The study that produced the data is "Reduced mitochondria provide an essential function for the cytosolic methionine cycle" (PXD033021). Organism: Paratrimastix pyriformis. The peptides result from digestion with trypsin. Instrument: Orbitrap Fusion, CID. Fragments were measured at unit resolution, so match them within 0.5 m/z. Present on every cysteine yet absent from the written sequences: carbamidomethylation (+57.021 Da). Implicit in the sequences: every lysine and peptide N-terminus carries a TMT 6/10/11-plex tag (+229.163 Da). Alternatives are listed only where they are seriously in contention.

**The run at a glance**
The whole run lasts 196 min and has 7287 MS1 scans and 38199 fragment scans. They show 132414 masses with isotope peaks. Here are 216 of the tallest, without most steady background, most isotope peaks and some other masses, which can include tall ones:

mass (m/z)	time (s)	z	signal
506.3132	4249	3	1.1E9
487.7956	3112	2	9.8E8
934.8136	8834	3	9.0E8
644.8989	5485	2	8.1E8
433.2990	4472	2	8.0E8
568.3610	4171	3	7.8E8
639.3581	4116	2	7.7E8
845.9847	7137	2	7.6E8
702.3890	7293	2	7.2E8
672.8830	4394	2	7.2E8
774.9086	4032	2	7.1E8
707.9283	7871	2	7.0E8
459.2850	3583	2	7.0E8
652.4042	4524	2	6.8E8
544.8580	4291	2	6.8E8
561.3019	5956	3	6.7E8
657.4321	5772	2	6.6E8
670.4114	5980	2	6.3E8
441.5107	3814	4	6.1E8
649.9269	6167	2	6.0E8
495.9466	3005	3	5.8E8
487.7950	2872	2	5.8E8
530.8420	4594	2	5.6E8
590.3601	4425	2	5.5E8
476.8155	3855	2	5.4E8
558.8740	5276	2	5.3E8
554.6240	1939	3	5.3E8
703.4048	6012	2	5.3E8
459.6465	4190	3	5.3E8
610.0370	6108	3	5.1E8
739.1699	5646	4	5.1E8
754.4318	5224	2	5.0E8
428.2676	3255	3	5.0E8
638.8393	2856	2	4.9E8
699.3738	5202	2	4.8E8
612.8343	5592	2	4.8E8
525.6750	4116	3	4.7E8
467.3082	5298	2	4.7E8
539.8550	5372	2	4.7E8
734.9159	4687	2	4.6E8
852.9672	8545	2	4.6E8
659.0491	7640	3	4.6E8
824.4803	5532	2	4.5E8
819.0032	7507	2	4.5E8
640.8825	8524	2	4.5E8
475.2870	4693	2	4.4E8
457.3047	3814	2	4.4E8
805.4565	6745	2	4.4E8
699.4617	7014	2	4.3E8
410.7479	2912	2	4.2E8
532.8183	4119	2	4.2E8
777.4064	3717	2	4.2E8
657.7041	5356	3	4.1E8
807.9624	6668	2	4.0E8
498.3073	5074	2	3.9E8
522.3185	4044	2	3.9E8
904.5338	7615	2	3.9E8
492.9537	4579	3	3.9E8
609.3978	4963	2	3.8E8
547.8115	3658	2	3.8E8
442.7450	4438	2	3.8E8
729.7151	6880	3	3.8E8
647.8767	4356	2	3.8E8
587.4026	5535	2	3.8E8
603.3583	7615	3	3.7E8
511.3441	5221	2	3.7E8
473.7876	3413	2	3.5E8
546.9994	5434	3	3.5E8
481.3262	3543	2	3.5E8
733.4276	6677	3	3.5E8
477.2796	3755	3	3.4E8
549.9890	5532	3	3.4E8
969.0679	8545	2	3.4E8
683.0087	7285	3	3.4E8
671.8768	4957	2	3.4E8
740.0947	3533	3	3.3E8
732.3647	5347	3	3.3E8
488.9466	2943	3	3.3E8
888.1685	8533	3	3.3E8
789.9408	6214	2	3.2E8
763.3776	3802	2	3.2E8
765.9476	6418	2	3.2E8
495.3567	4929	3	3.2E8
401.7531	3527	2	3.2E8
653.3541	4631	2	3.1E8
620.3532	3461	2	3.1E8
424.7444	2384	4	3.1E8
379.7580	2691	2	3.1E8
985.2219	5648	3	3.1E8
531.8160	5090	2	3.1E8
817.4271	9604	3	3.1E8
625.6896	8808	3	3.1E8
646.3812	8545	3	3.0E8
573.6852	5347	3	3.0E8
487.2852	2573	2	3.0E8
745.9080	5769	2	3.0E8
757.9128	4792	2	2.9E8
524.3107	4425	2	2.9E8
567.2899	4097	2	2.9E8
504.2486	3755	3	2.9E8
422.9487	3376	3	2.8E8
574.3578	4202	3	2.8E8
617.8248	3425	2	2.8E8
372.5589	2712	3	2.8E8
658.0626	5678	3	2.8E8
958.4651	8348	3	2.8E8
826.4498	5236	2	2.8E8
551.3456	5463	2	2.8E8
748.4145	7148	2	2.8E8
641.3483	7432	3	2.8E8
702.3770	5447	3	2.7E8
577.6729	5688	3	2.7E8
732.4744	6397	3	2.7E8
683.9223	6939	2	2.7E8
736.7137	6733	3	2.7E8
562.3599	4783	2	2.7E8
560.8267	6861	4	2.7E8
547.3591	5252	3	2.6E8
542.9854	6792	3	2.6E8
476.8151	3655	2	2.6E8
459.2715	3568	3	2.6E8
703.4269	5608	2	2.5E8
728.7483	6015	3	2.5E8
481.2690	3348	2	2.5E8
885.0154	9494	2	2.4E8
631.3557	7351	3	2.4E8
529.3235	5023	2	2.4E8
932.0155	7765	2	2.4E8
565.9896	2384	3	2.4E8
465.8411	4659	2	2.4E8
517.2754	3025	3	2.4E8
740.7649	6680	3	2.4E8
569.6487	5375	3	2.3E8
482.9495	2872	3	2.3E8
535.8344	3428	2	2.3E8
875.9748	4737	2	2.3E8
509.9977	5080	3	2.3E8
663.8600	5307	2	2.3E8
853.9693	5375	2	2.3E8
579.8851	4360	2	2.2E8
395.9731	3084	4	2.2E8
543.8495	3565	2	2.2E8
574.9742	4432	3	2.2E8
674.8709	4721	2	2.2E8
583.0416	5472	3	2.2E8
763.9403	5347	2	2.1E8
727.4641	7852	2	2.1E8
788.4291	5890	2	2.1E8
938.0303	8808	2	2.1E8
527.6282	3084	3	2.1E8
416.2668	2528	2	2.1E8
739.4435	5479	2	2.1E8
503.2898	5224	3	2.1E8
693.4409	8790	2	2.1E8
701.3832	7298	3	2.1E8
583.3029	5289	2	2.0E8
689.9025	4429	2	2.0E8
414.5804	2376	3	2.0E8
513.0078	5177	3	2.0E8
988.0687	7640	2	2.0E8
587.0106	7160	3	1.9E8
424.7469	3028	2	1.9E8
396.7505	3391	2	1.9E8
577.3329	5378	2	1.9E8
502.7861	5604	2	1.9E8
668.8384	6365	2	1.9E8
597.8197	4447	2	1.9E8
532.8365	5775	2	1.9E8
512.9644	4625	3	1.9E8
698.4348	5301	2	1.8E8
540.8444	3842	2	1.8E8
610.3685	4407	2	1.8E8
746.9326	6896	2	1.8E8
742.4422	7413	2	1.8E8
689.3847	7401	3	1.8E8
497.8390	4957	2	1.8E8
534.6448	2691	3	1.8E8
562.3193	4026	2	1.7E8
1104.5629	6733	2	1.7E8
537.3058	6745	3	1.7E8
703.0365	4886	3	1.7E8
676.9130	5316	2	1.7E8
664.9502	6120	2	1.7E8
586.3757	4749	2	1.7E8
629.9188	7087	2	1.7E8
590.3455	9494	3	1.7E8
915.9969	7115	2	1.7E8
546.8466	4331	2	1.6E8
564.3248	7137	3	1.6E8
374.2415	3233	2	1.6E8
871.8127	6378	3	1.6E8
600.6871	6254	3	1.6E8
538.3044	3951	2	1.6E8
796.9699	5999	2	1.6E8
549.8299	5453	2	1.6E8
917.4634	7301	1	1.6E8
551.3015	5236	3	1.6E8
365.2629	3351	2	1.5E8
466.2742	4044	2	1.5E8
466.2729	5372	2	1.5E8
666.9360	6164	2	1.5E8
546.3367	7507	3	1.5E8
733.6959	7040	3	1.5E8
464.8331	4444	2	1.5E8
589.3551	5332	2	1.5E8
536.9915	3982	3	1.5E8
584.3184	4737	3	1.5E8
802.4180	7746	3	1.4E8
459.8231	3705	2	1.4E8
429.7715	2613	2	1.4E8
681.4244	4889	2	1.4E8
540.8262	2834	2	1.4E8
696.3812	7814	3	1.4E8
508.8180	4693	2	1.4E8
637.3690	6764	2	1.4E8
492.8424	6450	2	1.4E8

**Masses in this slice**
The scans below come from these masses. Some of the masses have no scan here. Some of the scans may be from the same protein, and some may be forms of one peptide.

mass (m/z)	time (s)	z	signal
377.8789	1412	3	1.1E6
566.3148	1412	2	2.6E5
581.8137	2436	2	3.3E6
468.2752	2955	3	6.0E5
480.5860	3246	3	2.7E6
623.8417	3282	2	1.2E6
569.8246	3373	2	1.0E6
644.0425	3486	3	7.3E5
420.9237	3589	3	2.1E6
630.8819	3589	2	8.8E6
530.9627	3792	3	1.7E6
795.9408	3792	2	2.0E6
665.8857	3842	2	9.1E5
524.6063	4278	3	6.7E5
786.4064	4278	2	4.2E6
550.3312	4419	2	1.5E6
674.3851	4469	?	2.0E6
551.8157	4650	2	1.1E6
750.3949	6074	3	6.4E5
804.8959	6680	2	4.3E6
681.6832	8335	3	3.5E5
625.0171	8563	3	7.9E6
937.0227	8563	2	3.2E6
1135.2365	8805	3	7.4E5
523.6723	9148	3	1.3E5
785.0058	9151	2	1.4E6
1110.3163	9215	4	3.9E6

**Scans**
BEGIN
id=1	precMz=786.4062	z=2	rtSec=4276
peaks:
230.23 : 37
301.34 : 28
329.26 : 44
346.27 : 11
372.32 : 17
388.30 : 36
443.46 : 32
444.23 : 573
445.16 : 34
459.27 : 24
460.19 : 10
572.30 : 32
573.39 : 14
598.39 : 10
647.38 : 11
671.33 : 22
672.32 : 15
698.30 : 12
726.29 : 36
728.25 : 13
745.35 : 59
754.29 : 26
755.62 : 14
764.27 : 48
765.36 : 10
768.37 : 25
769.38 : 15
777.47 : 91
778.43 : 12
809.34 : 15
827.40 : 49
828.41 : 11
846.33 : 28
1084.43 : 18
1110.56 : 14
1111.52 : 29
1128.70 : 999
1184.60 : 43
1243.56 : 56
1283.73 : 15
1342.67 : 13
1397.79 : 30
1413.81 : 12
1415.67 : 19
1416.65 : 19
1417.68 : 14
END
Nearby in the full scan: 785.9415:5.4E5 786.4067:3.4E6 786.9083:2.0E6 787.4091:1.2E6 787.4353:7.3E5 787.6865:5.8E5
Fragment matches: {"388.30": "y3 +VNR", "745.35": "y6 +PME", "846.33": "y7 +T", "1128.70": "y10 +PGQ", "1243.56": "y11 +D", "329.26": "b1 +V", "444.23": "b2 +D", "726.29": "b5 +PGQ", "827.40": "b6 +T", "1184.60": "b9 +PME", "1397.79": "b11 +VN", "1110.56": "y10-H2O", "1111.52": "y10-NH3", "301.34": "a1", "777.47": "precursor-H2O²⁺", "445.16": "b2 M+1"}
Assignment: VDPGQTPMEVNR (99%)
From: cAMP-dependent protein kinase type I regulatory subunit (PAPYR_9210, A0ABQ8UAK6)

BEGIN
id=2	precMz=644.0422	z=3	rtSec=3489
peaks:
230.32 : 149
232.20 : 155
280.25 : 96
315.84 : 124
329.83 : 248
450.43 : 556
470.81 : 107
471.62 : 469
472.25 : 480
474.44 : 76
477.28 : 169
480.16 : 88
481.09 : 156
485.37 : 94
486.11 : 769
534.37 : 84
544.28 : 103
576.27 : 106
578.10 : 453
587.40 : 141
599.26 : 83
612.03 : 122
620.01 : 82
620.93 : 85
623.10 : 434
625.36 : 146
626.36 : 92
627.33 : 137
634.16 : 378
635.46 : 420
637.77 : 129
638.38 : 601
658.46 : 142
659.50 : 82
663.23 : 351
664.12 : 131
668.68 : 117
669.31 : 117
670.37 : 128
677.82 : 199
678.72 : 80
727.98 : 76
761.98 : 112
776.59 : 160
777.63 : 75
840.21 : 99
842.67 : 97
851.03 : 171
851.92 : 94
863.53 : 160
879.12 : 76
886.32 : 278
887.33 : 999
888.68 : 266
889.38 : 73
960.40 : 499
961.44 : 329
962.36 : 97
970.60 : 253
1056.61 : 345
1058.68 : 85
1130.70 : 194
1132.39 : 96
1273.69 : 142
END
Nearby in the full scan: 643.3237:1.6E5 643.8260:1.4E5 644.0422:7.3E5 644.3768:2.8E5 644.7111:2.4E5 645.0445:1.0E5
Fragment matches: {"477.28": "y4", "576.27": "y5 +V", "663.23": "y6 +S", "776.59": "y7 +I", "863.53": "y8 +S", "960.40": "y9 +P", "481.09": "y9²⁺", "587.40": "b1 +K", "658.46": "b2 +A", "329.83": "b2²⁺", "842.67": "b4 +PS", "450.43": "b5²⁺ +G", "970.60": "b6 +A", "486.11": "b6²⁺", "534.37": "b7²⁺ +P", "578.10": "b8²⁺ +S", "634.16": "b9²⁺ +I", "677.82": "b10²⁺ +S", "625.36": "b9-H2O²⁺", "761.98": "b12-H2O²⁺", "638.38": "precursor-H2O³⁺", "664.12": "y6 M+1", "777.63": "y7 M+1", "961.44": "y9 M+1"}
Assignment: KAPSGAPSISVSQSR (99%)
From: THO complex subunit 2 (PAPYR_1167, A0ABQ8US96)

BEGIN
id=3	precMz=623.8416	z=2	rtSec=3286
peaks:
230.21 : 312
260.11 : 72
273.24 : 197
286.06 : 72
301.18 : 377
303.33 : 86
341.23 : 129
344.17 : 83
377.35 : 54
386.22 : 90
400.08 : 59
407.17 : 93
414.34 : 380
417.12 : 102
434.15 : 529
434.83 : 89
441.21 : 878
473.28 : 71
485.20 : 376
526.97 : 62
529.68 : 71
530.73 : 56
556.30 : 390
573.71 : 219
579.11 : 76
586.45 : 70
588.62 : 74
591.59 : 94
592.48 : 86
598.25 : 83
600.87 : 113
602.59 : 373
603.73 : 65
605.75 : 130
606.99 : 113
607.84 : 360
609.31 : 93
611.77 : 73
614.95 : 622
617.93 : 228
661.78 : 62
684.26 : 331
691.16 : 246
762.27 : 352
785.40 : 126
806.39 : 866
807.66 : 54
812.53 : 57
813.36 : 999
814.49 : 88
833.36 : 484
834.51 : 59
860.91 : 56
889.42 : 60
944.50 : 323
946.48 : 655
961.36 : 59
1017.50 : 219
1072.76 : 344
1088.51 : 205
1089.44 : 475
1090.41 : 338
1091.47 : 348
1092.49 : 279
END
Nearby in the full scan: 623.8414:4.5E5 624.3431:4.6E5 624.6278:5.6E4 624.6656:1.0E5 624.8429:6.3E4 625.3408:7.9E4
Fragment matches: {"303.33": "y2 +QR", "434.15": "y3 +M", "691.16": "y5 +QE", "762.27": "y6 +A", "833.36": "y7 +A", "946.48": "y8 +L", "301.18": "b1 +A", "414.34": "b2 +L", "485.20": "b3 +A", "556.30": "b4 +A", "684.26": "b5 +Q", "813.36": "b6 +E", "944.50": "b7 +M", "286.06": "y2-NH3", "273.24": "a1", "386.22": "a2", "785.40": "a6", "417.12": "y3-NH3 or y7²⁺", "614.95": "precursor-H2O²⁺", "814.49": "b6 M+1", "834.51": "y7 M+1"}
Assignment: ALAAQEMQR (99%)
From: Uncharacterized protein (PAPYR_10318, A0ABQ8U6A4)

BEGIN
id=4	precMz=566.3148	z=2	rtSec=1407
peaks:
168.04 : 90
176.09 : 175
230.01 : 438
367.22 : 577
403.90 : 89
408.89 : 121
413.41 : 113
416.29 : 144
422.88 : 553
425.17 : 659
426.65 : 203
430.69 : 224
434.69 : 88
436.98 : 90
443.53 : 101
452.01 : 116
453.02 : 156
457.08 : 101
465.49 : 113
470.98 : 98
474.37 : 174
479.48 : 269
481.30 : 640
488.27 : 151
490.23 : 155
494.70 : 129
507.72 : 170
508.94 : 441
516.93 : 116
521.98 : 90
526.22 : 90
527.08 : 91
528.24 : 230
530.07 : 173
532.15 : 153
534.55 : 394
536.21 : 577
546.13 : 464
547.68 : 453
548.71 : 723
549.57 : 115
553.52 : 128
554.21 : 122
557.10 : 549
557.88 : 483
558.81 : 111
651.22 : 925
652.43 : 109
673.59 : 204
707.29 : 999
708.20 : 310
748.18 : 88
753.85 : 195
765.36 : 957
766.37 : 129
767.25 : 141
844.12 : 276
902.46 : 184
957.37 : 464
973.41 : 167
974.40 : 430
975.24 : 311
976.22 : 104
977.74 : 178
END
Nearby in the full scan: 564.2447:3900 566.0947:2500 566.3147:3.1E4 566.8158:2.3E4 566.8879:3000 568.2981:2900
Fragment matches: {"425.17": "y3 +HLR", "554.21": "y4 +E", "651.22": "y5 +P", "765.36": "y6 +N", "367.22": "b1 +H", "481.30": "b2 +N", "707.29": "b4 +PE", "422.88": "b5²⁺ +H", "957.37": "b6 +L", "557.10": "precursor-H2O²⁺", "708.20": "b4 M+1", "766.37": "y6 M+1"}
Assignment: HNPEHLR (99%)
From: UBA domain-containing protein (PAPYR_9786, A0ABQ8U995)

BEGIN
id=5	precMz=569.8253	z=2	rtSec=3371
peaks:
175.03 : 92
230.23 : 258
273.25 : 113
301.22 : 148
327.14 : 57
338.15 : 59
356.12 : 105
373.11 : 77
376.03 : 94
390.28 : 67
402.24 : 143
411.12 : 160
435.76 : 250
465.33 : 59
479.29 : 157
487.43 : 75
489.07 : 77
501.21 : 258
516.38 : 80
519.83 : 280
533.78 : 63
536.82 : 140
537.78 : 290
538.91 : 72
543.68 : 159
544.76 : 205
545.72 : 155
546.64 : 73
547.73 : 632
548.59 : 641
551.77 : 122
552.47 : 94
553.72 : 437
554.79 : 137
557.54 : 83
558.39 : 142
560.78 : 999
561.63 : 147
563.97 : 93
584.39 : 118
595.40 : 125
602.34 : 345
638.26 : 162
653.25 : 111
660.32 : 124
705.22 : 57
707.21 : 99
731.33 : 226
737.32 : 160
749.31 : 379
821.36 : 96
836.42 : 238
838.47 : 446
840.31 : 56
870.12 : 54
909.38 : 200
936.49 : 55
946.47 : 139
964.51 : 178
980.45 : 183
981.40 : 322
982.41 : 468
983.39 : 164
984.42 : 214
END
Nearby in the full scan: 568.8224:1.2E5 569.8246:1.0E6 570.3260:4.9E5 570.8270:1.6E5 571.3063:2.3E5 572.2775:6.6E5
Fragment matches: {"175.03": "y1 +R", "390.28": "y3 +SQ", "638.26": "y5 +TF", "737.32": "y6 +V", "838.47": "y7 +T", "301.22": "b1 +A", "402.24": "b2 +T", "501.21": "b3 +V", "602.34": "b4 +T", "749.31": "b5 +F", "836.42": "b6 +S", "964.51": "b7 +Q", "373.11": "y3-NH3", "821.36": "y7-NH3", "584.39": "b4-H2O", "731.33": "b5-H2O", "946.47": "b7-H2O", "273.25": "a1", "936.49": "a7", "560.78": "precursor-H2O²⁺"}
Assignment: ATVTFSQR (99%)
From: Uncharacterized protein (PAPYR_10318, A0ABQ8U6A4)

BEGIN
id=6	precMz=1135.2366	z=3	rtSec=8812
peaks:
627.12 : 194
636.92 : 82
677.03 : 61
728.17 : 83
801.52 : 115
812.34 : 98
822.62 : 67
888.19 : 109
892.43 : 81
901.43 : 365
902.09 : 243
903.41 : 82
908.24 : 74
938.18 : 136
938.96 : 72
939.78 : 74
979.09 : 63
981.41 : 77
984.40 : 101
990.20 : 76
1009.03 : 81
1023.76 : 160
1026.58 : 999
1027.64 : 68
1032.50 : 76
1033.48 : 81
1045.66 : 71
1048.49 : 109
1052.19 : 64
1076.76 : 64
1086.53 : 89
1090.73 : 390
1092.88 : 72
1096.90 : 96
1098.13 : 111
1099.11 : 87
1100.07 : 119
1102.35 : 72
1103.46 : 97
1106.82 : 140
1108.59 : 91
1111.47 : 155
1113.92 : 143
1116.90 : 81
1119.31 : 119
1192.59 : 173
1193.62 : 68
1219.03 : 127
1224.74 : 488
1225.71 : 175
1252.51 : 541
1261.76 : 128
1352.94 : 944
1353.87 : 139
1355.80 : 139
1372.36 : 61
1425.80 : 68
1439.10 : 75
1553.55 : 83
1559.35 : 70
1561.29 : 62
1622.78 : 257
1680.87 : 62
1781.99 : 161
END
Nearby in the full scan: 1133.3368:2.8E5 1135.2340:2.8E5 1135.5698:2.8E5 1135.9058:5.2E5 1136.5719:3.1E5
Fragment matches: {"1192.59": "y10", "1355.80": "y11 +Y", "1622.78": "y14 +PGL", "812.34": "y14²⁺", "1026.58": "y18²⁺", "1090.73": "y19²⁺ +Q", "1252.51": "y22²⁺ +PLI", "901.43": "b7", "1111.47": "b9 +PL", "1224.74": "b10 +I", "1352.94": "b11 +Q", "1680.87": "b14 +PAC", "1781.99": "b15 +T", "1106.82": "b19²⁺", "1193.62": "y10 M+1", "1225.71": "b10 M+1", "1353.87": "b11 M+1"}
Assignment: DGVGEDVPLIQPACTPGLYGYDETPEIIR (90%)
From: Adiponectin receptor 1b (PAPYR_325, A0ABQ8UX79)

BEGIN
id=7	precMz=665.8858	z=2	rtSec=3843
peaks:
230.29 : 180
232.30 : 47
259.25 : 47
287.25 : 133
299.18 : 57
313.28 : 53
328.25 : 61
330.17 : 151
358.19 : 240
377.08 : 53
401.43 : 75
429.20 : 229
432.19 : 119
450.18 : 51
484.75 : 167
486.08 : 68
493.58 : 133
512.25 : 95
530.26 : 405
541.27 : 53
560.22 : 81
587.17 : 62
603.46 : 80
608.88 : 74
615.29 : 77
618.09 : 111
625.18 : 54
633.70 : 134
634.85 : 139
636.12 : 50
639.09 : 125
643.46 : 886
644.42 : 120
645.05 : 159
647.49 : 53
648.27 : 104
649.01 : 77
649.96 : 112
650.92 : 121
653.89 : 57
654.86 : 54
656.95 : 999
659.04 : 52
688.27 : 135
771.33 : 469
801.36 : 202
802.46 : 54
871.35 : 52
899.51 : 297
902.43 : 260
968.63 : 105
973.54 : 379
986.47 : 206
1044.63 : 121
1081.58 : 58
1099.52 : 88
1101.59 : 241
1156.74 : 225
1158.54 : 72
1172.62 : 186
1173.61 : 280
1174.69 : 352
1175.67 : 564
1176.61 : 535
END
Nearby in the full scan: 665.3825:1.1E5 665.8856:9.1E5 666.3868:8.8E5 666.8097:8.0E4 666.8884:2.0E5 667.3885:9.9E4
Fragment matches: {"432.19": "y4", "560.22": "y5 +Q", "688.27": "y6 +Q", "801.36": "y7 +L", "902.43": "y8 +T", "973.54": "y9 +A", "1044.63": "y10 +A", "287.25": "b1 +G", "358.19": "b2 +A", "429.20": "b3 +A", "530.26": "b4 +T", "643.46": "b5 +L", "771.33": "b6 +Q", "899.51": "b7 +Q", "986.47": "b8 +S", "1099.52": "b9 +L", "1156.74": "b10 +G", "328.25": "y3-NH3", "512.25": "b4-H2O", "1081.58": "b9-H2O", "259.25": "a1", "330.17": "a2", "615.29": "a5", "656.95": "precursor-H2O²⁺", "644.42": "b5 M+1", "802.46": "y7 M+1"}
Assignment: GAATLQQSLGR (99%)
From: Pumilio 12 (PAPYR_2913, A0ABQ8UND5)

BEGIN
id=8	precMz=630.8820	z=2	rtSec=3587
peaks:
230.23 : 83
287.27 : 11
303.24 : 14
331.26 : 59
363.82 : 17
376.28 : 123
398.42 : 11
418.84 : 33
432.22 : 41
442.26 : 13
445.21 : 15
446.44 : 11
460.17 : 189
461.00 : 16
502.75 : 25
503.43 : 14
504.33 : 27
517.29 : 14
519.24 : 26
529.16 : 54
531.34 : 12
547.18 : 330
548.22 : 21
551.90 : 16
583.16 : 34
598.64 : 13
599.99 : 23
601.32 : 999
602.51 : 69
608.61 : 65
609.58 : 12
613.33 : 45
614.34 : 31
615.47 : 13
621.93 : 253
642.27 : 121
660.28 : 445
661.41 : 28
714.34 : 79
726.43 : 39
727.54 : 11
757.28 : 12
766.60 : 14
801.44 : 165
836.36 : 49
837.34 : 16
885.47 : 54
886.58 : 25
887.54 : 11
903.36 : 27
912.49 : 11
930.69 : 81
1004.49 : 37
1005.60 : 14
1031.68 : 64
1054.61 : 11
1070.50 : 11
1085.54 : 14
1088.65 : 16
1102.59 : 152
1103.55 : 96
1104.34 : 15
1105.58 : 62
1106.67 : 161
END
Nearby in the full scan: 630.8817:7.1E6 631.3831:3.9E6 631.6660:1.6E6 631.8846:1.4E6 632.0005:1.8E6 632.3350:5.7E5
Fragment matches: {"376.28": "y1 +K", "504.33": "y2 +Q", "601.32": "y3 +P", "714.34": "y4 +I", "801.44": "y5 +S", "331.26": "b1 +T", "460.17": "b2 +E", "547.18": "b3 +S", "660.28": "b4 +I", "885.47": "b6 +PQ", "529.16": "b3-H2O", "642.27": "b4-H2O", "432.22": "a2", "519.24": "a3", "621.93": "precursor-H2O²⁺", "461.00": "b2 M+1", "548.22": "b3 M+1", "602.51": "y3 M+1", "661.41": "b4 M+1", "886.58": "b6 M+1"}
Assignment: TESIPQK (99%)
From: Adiponectin receptor 1b (PAPYR_325, A0ABQ8UX79)

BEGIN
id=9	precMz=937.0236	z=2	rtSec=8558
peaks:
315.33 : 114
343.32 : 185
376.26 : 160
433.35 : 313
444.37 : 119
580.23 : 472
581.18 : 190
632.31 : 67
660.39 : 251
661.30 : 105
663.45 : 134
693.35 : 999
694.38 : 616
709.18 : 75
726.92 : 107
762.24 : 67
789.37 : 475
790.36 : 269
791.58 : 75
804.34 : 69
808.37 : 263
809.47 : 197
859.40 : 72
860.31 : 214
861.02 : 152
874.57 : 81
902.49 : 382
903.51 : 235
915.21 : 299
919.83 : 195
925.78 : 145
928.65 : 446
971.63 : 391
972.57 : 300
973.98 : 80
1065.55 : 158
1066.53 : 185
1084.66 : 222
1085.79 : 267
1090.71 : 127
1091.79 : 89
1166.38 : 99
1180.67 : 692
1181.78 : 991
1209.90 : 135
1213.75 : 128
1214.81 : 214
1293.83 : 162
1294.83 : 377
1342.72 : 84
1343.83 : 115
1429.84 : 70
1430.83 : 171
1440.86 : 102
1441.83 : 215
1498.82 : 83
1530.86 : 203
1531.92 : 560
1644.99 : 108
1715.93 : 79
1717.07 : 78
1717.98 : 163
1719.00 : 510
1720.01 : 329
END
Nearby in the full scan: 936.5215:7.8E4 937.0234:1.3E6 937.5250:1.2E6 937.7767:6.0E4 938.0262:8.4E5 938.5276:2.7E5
Fragment matches: {"376.26": "y1 +K", "433.35": "y2 +G", "580.23": "y3 +F", "693.35": "y4 +I", "808.37": "y5 +D", "971.63": "y6 +Y", "1084.66": "y7 +I", "1213.75": "y8 +E", "1342.72": "y9 +E", "1429.84": "y10 +S", "1530.86": "y11 +T", "343.32": "b1 +I", "444.37": "b2 +T", "660.39": "b4 +SE", "789.37": "b5 +E", "902.49": "b6 +I", "1065.55": "b7 +Y", "1180.67": "b8 +D", "1293.83": "b9 +I", "1440.86": "b10 +F", "1066.53": "y7-H2O", "315.33": "a1", "632.31": "a4", "581.18": "y3 M+1", "661.30": "b4 M+1", "790.36": "b5 M+1", "903.51": "b6 M+1", "972.57": "y6 M+1"}
Assignment: ITSEEIYDIFGK (99%)
From: Splicing factor 3B subunit 6 (PAPYR_1907, A0ABQ8UTM9)

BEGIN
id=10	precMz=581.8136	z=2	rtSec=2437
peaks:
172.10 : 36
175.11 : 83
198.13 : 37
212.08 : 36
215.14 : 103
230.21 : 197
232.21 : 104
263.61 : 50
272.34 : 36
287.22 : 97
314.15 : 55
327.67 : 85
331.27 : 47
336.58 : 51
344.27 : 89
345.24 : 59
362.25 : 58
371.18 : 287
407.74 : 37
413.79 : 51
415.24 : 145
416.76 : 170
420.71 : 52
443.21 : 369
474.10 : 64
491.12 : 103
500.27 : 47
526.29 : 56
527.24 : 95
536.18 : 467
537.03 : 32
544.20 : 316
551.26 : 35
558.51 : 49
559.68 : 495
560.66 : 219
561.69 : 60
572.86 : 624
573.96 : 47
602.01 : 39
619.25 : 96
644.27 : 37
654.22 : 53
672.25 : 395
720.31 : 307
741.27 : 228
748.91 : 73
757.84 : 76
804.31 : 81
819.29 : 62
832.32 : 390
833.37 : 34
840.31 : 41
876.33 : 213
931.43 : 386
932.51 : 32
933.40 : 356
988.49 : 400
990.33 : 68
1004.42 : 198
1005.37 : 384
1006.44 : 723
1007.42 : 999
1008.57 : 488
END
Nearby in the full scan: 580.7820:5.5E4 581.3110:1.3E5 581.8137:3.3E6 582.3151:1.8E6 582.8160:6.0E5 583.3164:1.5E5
Fragment matches: {"175.11": "y1 +R", "232.21": "y2 +G", "331.27": "y3 +V", "491.12": "y4 +C", "619.25": "y5 +Q", "720.31": "y6 +T", "819.29": "y7 +V", "876.33": "y8 +G", "287.22": "b1 +G", "344.27": "b2 +G", "443.21": "b3 +V", "544.20": "b4 +T", "672.25": "b5 +Q", "832.32": "b6 +C", "931.43": "b7 +V", "988.49": "b8 +G", "215.14": "y2-NH3", "314.15": "y3-NH3", "474.10": "y4-NH3", "526.29": "b4-H2O", "654.22": "b5-H2O", "415.24": "a3", "804.31": "a6", "572.86": "precursor-H2O²⁺", "833.37": "b6 M+1", "932.51": "b7 M+1"}
Assignment: GGVTQCVGR (99%)
From: cAMP-dependent protein kinase type I regulatory subunit (PAPYR_9210, A0ABQ8UAK6)

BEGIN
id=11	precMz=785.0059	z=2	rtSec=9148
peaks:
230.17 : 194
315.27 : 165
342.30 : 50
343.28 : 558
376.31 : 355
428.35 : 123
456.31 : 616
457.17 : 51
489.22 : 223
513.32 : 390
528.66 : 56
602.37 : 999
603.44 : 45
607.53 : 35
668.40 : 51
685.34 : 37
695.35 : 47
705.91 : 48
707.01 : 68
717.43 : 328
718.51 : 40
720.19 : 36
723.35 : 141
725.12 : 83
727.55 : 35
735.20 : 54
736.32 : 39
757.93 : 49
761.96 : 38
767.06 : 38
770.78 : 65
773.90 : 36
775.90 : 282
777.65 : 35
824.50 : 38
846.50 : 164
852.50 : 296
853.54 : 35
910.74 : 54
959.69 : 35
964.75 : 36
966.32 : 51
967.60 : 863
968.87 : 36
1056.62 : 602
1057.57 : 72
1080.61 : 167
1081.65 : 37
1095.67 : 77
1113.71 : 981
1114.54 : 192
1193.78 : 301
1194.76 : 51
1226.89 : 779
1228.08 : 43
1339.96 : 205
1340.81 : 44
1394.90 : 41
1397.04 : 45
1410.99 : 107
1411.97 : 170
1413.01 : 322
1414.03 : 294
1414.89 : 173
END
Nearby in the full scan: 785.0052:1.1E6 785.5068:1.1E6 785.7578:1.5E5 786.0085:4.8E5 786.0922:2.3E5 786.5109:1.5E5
Fragment matches: {"376.31": "y1 +K", "489.22": "y2 +L", "602.37": "y3 +I", "717.43": "y4 +D", "846.50": "y5 +E", "959.69": "y6 +L", "1056.62": "y7 +P", "1113.71": "y8 +G", "1226.89": "y9 +L", "343.28": "b1 +L", "456.31": "b2 +L", "513.32": "b3 +G", "723.35": "b5 +PL", "852.50": "b6 +E", "967.60": "b7 +D", "1080.61": "b8 +I", "1193.78": "b9 +L", "1095.67": "y8-H2O", "315.27": "a1", "428.35": "a2", "824.50": "a6", "775.90": "precursor-H2O²⁺", "457.17": "b2 M+1", "603.44": "y3 M+1", "718.51": "y4 M+1", "853.54": "b6 M+1", "1057.57": "y7 M+1", "1081.65": "b8 M+1", "1114.54": "y8 M+1", "1194.76": "b9 M+1", "1228.08": "y9 M+1"}
Assignment: LLGPLEDILK (99%)
From: cAMP-dependent protein kinase type I regulatory subunit (PAPYR_9210, A0ABQ8UAK6)

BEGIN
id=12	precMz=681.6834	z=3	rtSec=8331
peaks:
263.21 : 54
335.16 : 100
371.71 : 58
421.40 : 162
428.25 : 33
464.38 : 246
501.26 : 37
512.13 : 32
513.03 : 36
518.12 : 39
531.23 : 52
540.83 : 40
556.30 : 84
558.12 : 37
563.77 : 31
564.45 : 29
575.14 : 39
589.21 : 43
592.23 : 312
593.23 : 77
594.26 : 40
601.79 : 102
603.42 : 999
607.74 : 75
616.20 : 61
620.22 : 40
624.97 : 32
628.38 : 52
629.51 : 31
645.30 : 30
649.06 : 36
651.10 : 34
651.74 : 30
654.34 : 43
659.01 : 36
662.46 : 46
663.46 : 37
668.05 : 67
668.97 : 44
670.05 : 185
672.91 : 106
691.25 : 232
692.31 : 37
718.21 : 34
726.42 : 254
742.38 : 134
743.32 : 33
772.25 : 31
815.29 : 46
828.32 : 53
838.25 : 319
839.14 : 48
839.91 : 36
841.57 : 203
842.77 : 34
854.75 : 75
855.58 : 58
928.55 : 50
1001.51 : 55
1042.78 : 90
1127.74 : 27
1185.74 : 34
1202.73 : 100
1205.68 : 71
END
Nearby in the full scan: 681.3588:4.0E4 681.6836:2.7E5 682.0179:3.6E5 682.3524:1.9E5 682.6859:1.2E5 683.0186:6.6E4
Fragment matches: {"335.16": "y2 +CR", "464.38": "y3 +E", "592.23": "y4 +Q", "691.25": "y5 +V", "838.25": "y6 +F", "1001.51": "y7 +Y", "501.26": "y7²⁺", "1202.73": "y9 +SN", "601.79": "y9²⁺", "428.25": "b2 +VV", "556.30": "b3 +Q", "742.38": "b4 +W", "841.57": "b5 +V", "421.40": "b5²⁺", "928.55": "b6 +S", "1042.78": "b7 +N", "1205.68": "b8 +Y", "603.42": "b8²⁺", "726.42": "b10²⁺ +FV", "593.23": "y4 M+1", "692.31": "y5 M+1", "743.32": "b4 M+1", "839.14": "y6 M+1"}
Assignment: VVQWVSNYFVQECR (99%)
From: folate gamma-glutamyl hydrolase (PAPYR_10533, A0ABQ8U8L5)

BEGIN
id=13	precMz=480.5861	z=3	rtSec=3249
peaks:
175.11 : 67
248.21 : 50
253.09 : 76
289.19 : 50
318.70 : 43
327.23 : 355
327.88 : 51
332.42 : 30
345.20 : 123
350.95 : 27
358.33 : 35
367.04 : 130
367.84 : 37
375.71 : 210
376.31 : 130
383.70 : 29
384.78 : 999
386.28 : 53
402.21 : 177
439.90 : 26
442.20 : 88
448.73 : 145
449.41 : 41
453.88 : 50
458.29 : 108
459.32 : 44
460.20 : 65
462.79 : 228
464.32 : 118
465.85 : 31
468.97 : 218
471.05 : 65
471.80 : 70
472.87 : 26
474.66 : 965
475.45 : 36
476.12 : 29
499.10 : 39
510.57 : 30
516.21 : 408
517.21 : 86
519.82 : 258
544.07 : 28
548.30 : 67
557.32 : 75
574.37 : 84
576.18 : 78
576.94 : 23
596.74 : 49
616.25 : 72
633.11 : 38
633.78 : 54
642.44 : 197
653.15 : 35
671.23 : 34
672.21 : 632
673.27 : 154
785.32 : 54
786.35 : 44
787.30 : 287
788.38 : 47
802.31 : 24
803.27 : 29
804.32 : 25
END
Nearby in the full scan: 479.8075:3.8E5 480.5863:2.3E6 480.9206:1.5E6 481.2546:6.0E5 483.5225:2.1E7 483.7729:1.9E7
Fragment matches: {"175.11": "y1 +R", "289.19": "y2 +N", "402.21": "y3 +L", "516.21": "y4 +N", "327.23": "y5²⁺ +H", "384.78": "y6²⁺ +D", "442.20": "y7²⁺ +D", "548.30": "y9²⁺ +IV", "345.20": "b1 +D", "458.29": "b2 +I", "557.32": "b3 +V", "672.21": "b4 +D", "787.30": "b5 +D", "462.79": "b6²⁺ +H", "519.82": "b7²⁺ +N", "375.71": "y6-H2O²⁺", "474.66": "precursor-H2O³⁺", "459.32": "b2 M+1", "517.21": "y4 M+1", "673.27": "b4 M+1", "788.38": "b5 M+1"}
Assignment: DIVDDHNLNR (99%)
From: ThiF family protein (PAPYR_6469, A0ABQ8UKV1)

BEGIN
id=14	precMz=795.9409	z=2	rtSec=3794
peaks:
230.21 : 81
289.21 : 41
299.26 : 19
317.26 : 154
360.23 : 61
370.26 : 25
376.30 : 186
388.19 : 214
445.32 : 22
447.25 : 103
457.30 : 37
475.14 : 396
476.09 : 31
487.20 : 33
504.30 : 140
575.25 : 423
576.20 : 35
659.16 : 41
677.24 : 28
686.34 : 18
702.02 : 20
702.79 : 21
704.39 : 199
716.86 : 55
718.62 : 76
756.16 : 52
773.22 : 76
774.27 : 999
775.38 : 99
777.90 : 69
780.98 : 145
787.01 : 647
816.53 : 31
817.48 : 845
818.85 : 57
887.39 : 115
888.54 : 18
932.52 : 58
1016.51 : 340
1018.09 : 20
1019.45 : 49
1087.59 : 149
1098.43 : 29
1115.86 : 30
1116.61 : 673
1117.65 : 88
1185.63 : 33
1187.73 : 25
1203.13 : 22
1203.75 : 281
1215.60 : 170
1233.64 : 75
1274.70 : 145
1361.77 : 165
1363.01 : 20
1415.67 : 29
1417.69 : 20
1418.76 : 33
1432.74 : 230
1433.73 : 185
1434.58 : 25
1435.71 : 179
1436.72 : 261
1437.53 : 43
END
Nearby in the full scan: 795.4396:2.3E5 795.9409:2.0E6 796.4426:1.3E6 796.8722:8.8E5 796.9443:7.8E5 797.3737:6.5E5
Fragment matches: {"376.30": "y1 +K", "504.30": "y2 +Q", "575.25": "y3 +A", "704.39": "y4 +E", "817.48": "y5 +I", "932.52": "y6 +D", "1019.45": "y7 +S", "1116.61": "y8 +P", "1203.75": "y9 +S", "1274.70": "y10 +A", "317.26": "b1 +S", "388.19": "b2 +A", "475.14": "b3 +S", "774.27": "b6 +PSD", "887.39": "b7 +I", "1016.51": "b8 +E", "1087.59": "b9 +A", "1215.60": "b10 +Q", "487.20": "y2-NH3", "686.34": "y4-H2O", "1185.63": "y9-H2O", "370.26": "b2-H2O", "457.30": "b3-H2O", "289.21": "a1", "360.23": "a2", "447.25": "a3", "787.01": "precursor-H2O²⁺", "476.09": "b3 M+1", "576.20": "y3 M+1", "775.38": "b6 M+1", "888.54": "b7 M+1", "1117.65": "y8 M+1"}
Assignment: SASPSDIEAQK (99%)
From: Adiponectin receptor 1b (PAPYR_325, A0ABQ8UX79)

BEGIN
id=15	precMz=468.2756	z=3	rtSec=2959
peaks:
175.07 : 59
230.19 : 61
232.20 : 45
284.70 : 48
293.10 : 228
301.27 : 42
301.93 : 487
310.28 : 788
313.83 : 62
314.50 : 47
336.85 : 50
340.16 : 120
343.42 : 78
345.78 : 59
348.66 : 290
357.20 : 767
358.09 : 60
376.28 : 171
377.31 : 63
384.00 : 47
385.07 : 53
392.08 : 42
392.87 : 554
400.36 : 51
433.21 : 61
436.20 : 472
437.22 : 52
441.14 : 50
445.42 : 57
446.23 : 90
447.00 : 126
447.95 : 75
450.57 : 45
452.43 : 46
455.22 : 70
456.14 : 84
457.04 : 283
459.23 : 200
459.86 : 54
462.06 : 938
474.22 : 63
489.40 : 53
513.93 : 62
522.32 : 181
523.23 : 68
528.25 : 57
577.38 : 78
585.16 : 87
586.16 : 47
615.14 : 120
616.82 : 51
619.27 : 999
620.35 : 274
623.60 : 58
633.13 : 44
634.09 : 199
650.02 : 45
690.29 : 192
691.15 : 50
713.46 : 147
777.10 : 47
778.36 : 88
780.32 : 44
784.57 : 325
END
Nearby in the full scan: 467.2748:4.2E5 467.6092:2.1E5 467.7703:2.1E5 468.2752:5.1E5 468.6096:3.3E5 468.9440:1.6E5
Fragment matches: {"175.07": "y1 +R", "522.32": "y4 +PLH", "619.27": "y5 +P", "310.28": "y5²⁺", "690.29": "y6 +A", "345.78": "y6²⁺", "457.04": "b2 +IN", "585.16": "b3 +Q", "293.10": "b3²⁺", "713.46": "b4 +Q", "357.20": "b4²⁺", "784.57": "b5 +A", "392.87": "b5²⁺", "615.14": "b9²⁺", "523.23": "y4 M+1", "620.35": "y5 M+1", "691.15": "y6 M+1"}
Assignment: INQQAPPLHR (99%)
From: Uncharacterized protein (PAPYR_3081, A0ABQ8UNS4)

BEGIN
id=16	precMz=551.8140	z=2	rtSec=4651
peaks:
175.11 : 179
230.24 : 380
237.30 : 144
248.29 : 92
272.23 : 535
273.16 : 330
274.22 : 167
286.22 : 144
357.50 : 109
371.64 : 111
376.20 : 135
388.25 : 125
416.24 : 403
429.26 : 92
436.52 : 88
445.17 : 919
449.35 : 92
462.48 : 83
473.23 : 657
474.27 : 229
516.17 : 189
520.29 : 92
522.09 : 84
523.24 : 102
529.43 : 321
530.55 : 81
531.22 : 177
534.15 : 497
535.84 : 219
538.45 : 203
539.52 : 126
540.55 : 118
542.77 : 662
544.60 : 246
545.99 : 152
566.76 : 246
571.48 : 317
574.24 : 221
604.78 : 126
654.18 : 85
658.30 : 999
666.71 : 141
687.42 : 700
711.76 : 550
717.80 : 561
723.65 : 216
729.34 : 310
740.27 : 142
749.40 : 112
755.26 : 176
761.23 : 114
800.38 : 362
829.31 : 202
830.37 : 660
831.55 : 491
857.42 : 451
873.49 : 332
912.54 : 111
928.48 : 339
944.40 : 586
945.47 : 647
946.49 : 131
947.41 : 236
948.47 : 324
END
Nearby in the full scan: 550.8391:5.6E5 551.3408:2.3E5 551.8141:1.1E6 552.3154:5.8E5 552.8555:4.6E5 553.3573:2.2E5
Fragment matches: {"175.11": "y1 +R", "445.17": "y5", "574.24": "y6 +E", "687.42": "y7 +L", "416.24": "b1 +W", "529.43": "b2 +L", "658.30": "b3 +E", "729.34": "b4 +A", "800.38": "b5 +A", "857.42": "b6 +G", "928.48": "b7 +A", "388.25": "a1", "542.77": "precursor-H2O²⁺", "530.55": "b2 M+1"}
Assignment: WLEAAGAR (99%)
From: folate gamma-glutamyl hydrolase (PAPYR_10533, A0ABQ8U8L5)

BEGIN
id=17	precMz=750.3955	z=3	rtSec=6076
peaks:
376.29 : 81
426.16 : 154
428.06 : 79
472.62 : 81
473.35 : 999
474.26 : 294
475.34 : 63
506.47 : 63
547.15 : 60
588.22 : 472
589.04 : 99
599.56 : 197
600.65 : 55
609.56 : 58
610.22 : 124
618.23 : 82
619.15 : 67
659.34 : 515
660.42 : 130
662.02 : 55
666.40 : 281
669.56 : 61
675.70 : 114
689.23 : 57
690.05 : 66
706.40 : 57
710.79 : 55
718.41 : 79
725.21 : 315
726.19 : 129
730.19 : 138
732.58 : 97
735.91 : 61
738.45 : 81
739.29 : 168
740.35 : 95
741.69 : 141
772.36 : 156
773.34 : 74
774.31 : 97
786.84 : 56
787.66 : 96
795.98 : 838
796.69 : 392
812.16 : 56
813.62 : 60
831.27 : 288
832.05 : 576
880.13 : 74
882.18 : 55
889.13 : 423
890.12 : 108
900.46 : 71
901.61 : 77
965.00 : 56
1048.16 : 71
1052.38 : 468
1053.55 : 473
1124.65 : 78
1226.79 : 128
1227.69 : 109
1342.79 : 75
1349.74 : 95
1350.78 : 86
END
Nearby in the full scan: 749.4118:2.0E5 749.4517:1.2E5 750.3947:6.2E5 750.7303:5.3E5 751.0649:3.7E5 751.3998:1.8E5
Fragment matches: {"376.29": "y1 +K", "473.35": "y2 +P", "588.22": "y3 +D", "659.34": "y4 +A", "772.36": "y5 +L", "900.46": "y6 +Q", "599.56": "y9²⁺ +PSL", "738.45": "y11²⁺ +DY", "774.31": "b5", "1052.38": "b7 +DY", "675.70": "b10²⁺ +PSL", "739.29": "b11²⁺ +Q", "795.98": "b12²⁺ +L", "831.27": "b13²⁺ +A", "889.13": "b14²⁺ +D", "666.40": "b10-H2O²⁺", "786.84": "b12-H2O²⁺", "610.22": "b9-H2O²⁺ or b9-NH3²⁺", "474.26": "y2 M+1", "589.04": "y3 M+1", "660.42": "y4 M+1", "773.34": "y5 M+1"}
Assignment: QASEEDYPSLQLADPK (99%)
From: THO complex subunit 2 (PAPYR_1167, A0ABQ8US96)

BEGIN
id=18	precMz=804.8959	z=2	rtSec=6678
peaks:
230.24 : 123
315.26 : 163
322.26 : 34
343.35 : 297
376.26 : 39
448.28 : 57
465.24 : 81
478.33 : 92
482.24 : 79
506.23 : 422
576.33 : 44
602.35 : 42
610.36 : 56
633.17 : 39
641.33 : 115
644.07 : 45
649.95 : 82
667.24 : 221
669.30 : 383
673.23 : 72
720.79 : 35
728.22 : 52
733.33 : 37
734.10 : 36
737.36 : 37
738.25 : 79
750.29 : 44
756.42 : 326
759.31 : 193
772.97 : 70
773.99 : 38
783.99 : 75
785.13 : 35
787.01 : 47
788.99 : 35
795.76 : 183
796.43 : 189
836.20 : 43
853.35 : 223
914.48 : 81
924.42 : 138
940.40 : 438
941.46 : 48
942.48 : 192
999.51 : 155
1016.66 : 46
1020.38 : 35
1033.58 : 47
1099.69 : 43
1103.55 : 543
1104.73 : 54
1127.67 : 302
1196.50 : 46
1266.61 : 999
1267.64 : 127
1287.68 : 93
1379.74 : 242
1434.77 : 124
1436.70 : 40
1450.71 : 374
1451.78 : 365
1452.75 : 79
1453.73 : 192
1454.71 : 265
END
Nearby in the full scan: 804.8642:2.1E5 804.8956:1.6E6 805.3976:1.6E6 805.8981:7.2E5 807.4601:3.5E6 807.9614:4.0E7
Fragment matches: {"322.26": "y2 +FR", "482.24": "y3 +C", "610.36": "y4 +Q", "667.24": "y5 +G", "853.35": "y6 +W", "940.40": "y7 +S", "1103.55": "y8 +Y", "1266.61": "y9 +Y", "343.35": "b1 +L", "506.23": "b2 +Y", "669.30": "b3 +Y", "756.42": "b4 +S", "942.48": "b5 +W", "999.51": "b6 +G", "1127.67": "b7 +Q", "1287.68": "b8 +C", "1434.77": "b9 +F", "465.24": "y3-NH3", "836.20": "y6-NH3", "738.25": "b4-H2O", "924.42": "b5-H2O", "315.26": "a1", "478.33": "a2", "641.33": "a3", "914.48": "a5", "795.76": "precursor-H2O²⁺", "941.46": "y7 M+1", "1104.73": "y8 M+1", "1267.64": "y9 M+1"}
Assignment: LYYSWGQCFR (99%)
From: Adiponectin receptor 1b (PAPYR_325, A0ABQ8UX79)

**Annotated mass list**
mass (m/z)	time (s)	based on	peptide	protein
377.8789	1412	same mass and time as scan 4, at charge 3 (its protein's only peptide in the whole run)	HNPEHLR	UBA domain-containing protein (A0ABQ8U995) (rests on one peptide)
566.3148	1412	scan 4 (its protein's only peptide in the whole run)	HNPEHLR	UBA domain-containing protein (A0ABQ8U995) (rests on one peptide)
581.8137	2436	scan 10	GGVTQCVGR	cAMP-dependent protein kinase type I regulatory subunit (A0ABQ8UAK6)
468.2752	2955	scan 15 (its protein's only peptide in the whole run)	INQQAPPLHR	Uncharacterized protein (A0ABQ8UNS4) (rests on one peptide)
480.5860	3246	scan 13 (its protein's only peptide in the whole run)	DIVDDHNLNR	ThiF family protein (A0ABQ8UKV1) (rests on one peptide)
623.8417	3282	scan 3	ALAAQEMQR	Uncharacterized protein (A0ABQ8U6A4)
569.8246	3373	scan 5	ATVTFSQR	Uncharacterized protein (A0ABQ8U6A4)
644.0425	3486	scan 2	KAPSGAPSISVSQSR	THO complex subunit 2 (A0ABQ8US96)
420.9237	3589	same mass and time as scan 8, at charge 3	TESIPQK	Adiponectin receptor 1b (A0ABQ8UX79)
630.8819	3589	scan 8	TESIPQK	Adiponectin receptor 1b (A0ABQ8UX79)
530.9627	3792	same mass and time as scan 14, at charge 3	SASPSDIEAQK	Adiponectin receptor 1b (A0ABQ8UX79)
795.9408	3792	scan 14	SASPSDIEAQK	Adiponectin receptor 1b (A0ABQ8UX79)
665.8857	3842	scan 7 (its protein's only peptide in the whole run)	GAATLQQSLGR	Pumilio 12 (A0ABQ8UND5) (rests on one peptide)
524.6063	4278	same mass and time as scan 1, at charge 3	VDPGQTPMEVNR	cAMP-dependent protein kinase type I regulatory subunit (A0ABQ8UAK6)
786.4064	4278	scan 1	VDPGQTPMEVNR	cAMP-dependent protein kinase type I regulatory subunit (A0ABQ8UAK6)
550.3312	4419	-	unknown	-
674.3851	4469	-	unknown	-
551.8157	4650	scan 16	WLEAAGAR	folate gamma-glutamyl hydrolase (A0ABQ8U8L5)
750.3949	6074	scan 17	QASEEDYPSLQLADPK	THO complex subunit 2 (A0ABQ8US96)
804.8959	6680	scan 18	LYYSWGQCFR	Adiponectin receptor 1b (A0ABQ8UX79)
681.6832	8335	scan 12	VVQWVSNYFVQECR	folate gamma-glutamyl hydrolase (A0ABQ8U8L5)
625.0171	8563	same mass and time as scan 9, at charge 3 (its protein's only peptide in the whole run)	ITSEEIYDIFGK	Splicing factor 3B subunit 6 (A0ABQ8UTM9) (rests on one peptide)
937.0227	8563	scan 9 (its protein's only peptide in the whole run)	ITSEEIYDIFGK	Splicing factor 3B subunit 6 (A0ABQ8UTM9) (rests on one peptide)
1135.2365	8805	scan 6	DGVGEDVPLIQPACTPGLYGYDETPEIIR	Adiponectin receptor 1b (A0ABQ8UX79)
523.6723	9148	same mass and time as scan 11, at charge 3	LLGPLEDILK	cAMP-dependent protein kinase type I regulatory subunit (A0ABQ8UAK6)
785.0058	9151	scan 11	LLGPLEDILK	cAMP-dependent protein kinase type I regulatory subunit (A0ABQ8UAK6)
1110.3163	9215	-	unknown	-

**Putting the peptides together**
- Scans 1, 10 and 11: 3 peptides of cAMP-dependent protein kinase type I regulatory subunit (PAPYR_9210, A0ABQ8UAK6). These scans cover residues 200-208, 320-331 and 373-382 of its 396 residues.
- Scans 2 and 17: 2 peptides of THO complex subunit 2 (PAPYR_1167, A0ABQ8US96). These scans cover residues 15-29 and 46-61 of its 1030 residues.
- Scans 3 and 5: 2 peptides of Uncharacterized protein (PAPYR_10318, A0ABQ8U6A4). These scans cover residues 6-14 and 112-119 of its 255 residues.
- Scans 6, 8, 14 and 18: 4 peptides of Adiponectin receptor 1b (PAPYR_325, A0ABQ8UX79). These scans cover residues 6-16, 22-57 and 67-76 of its 306 residues.
- Scans 12 and 16: 2 peptides of folate gamma-glutamyl hydrolase (PAPYR_10533, A0ABQ8U8L5). These scans cover residues 52-59 and 288-301 of its 452 residues.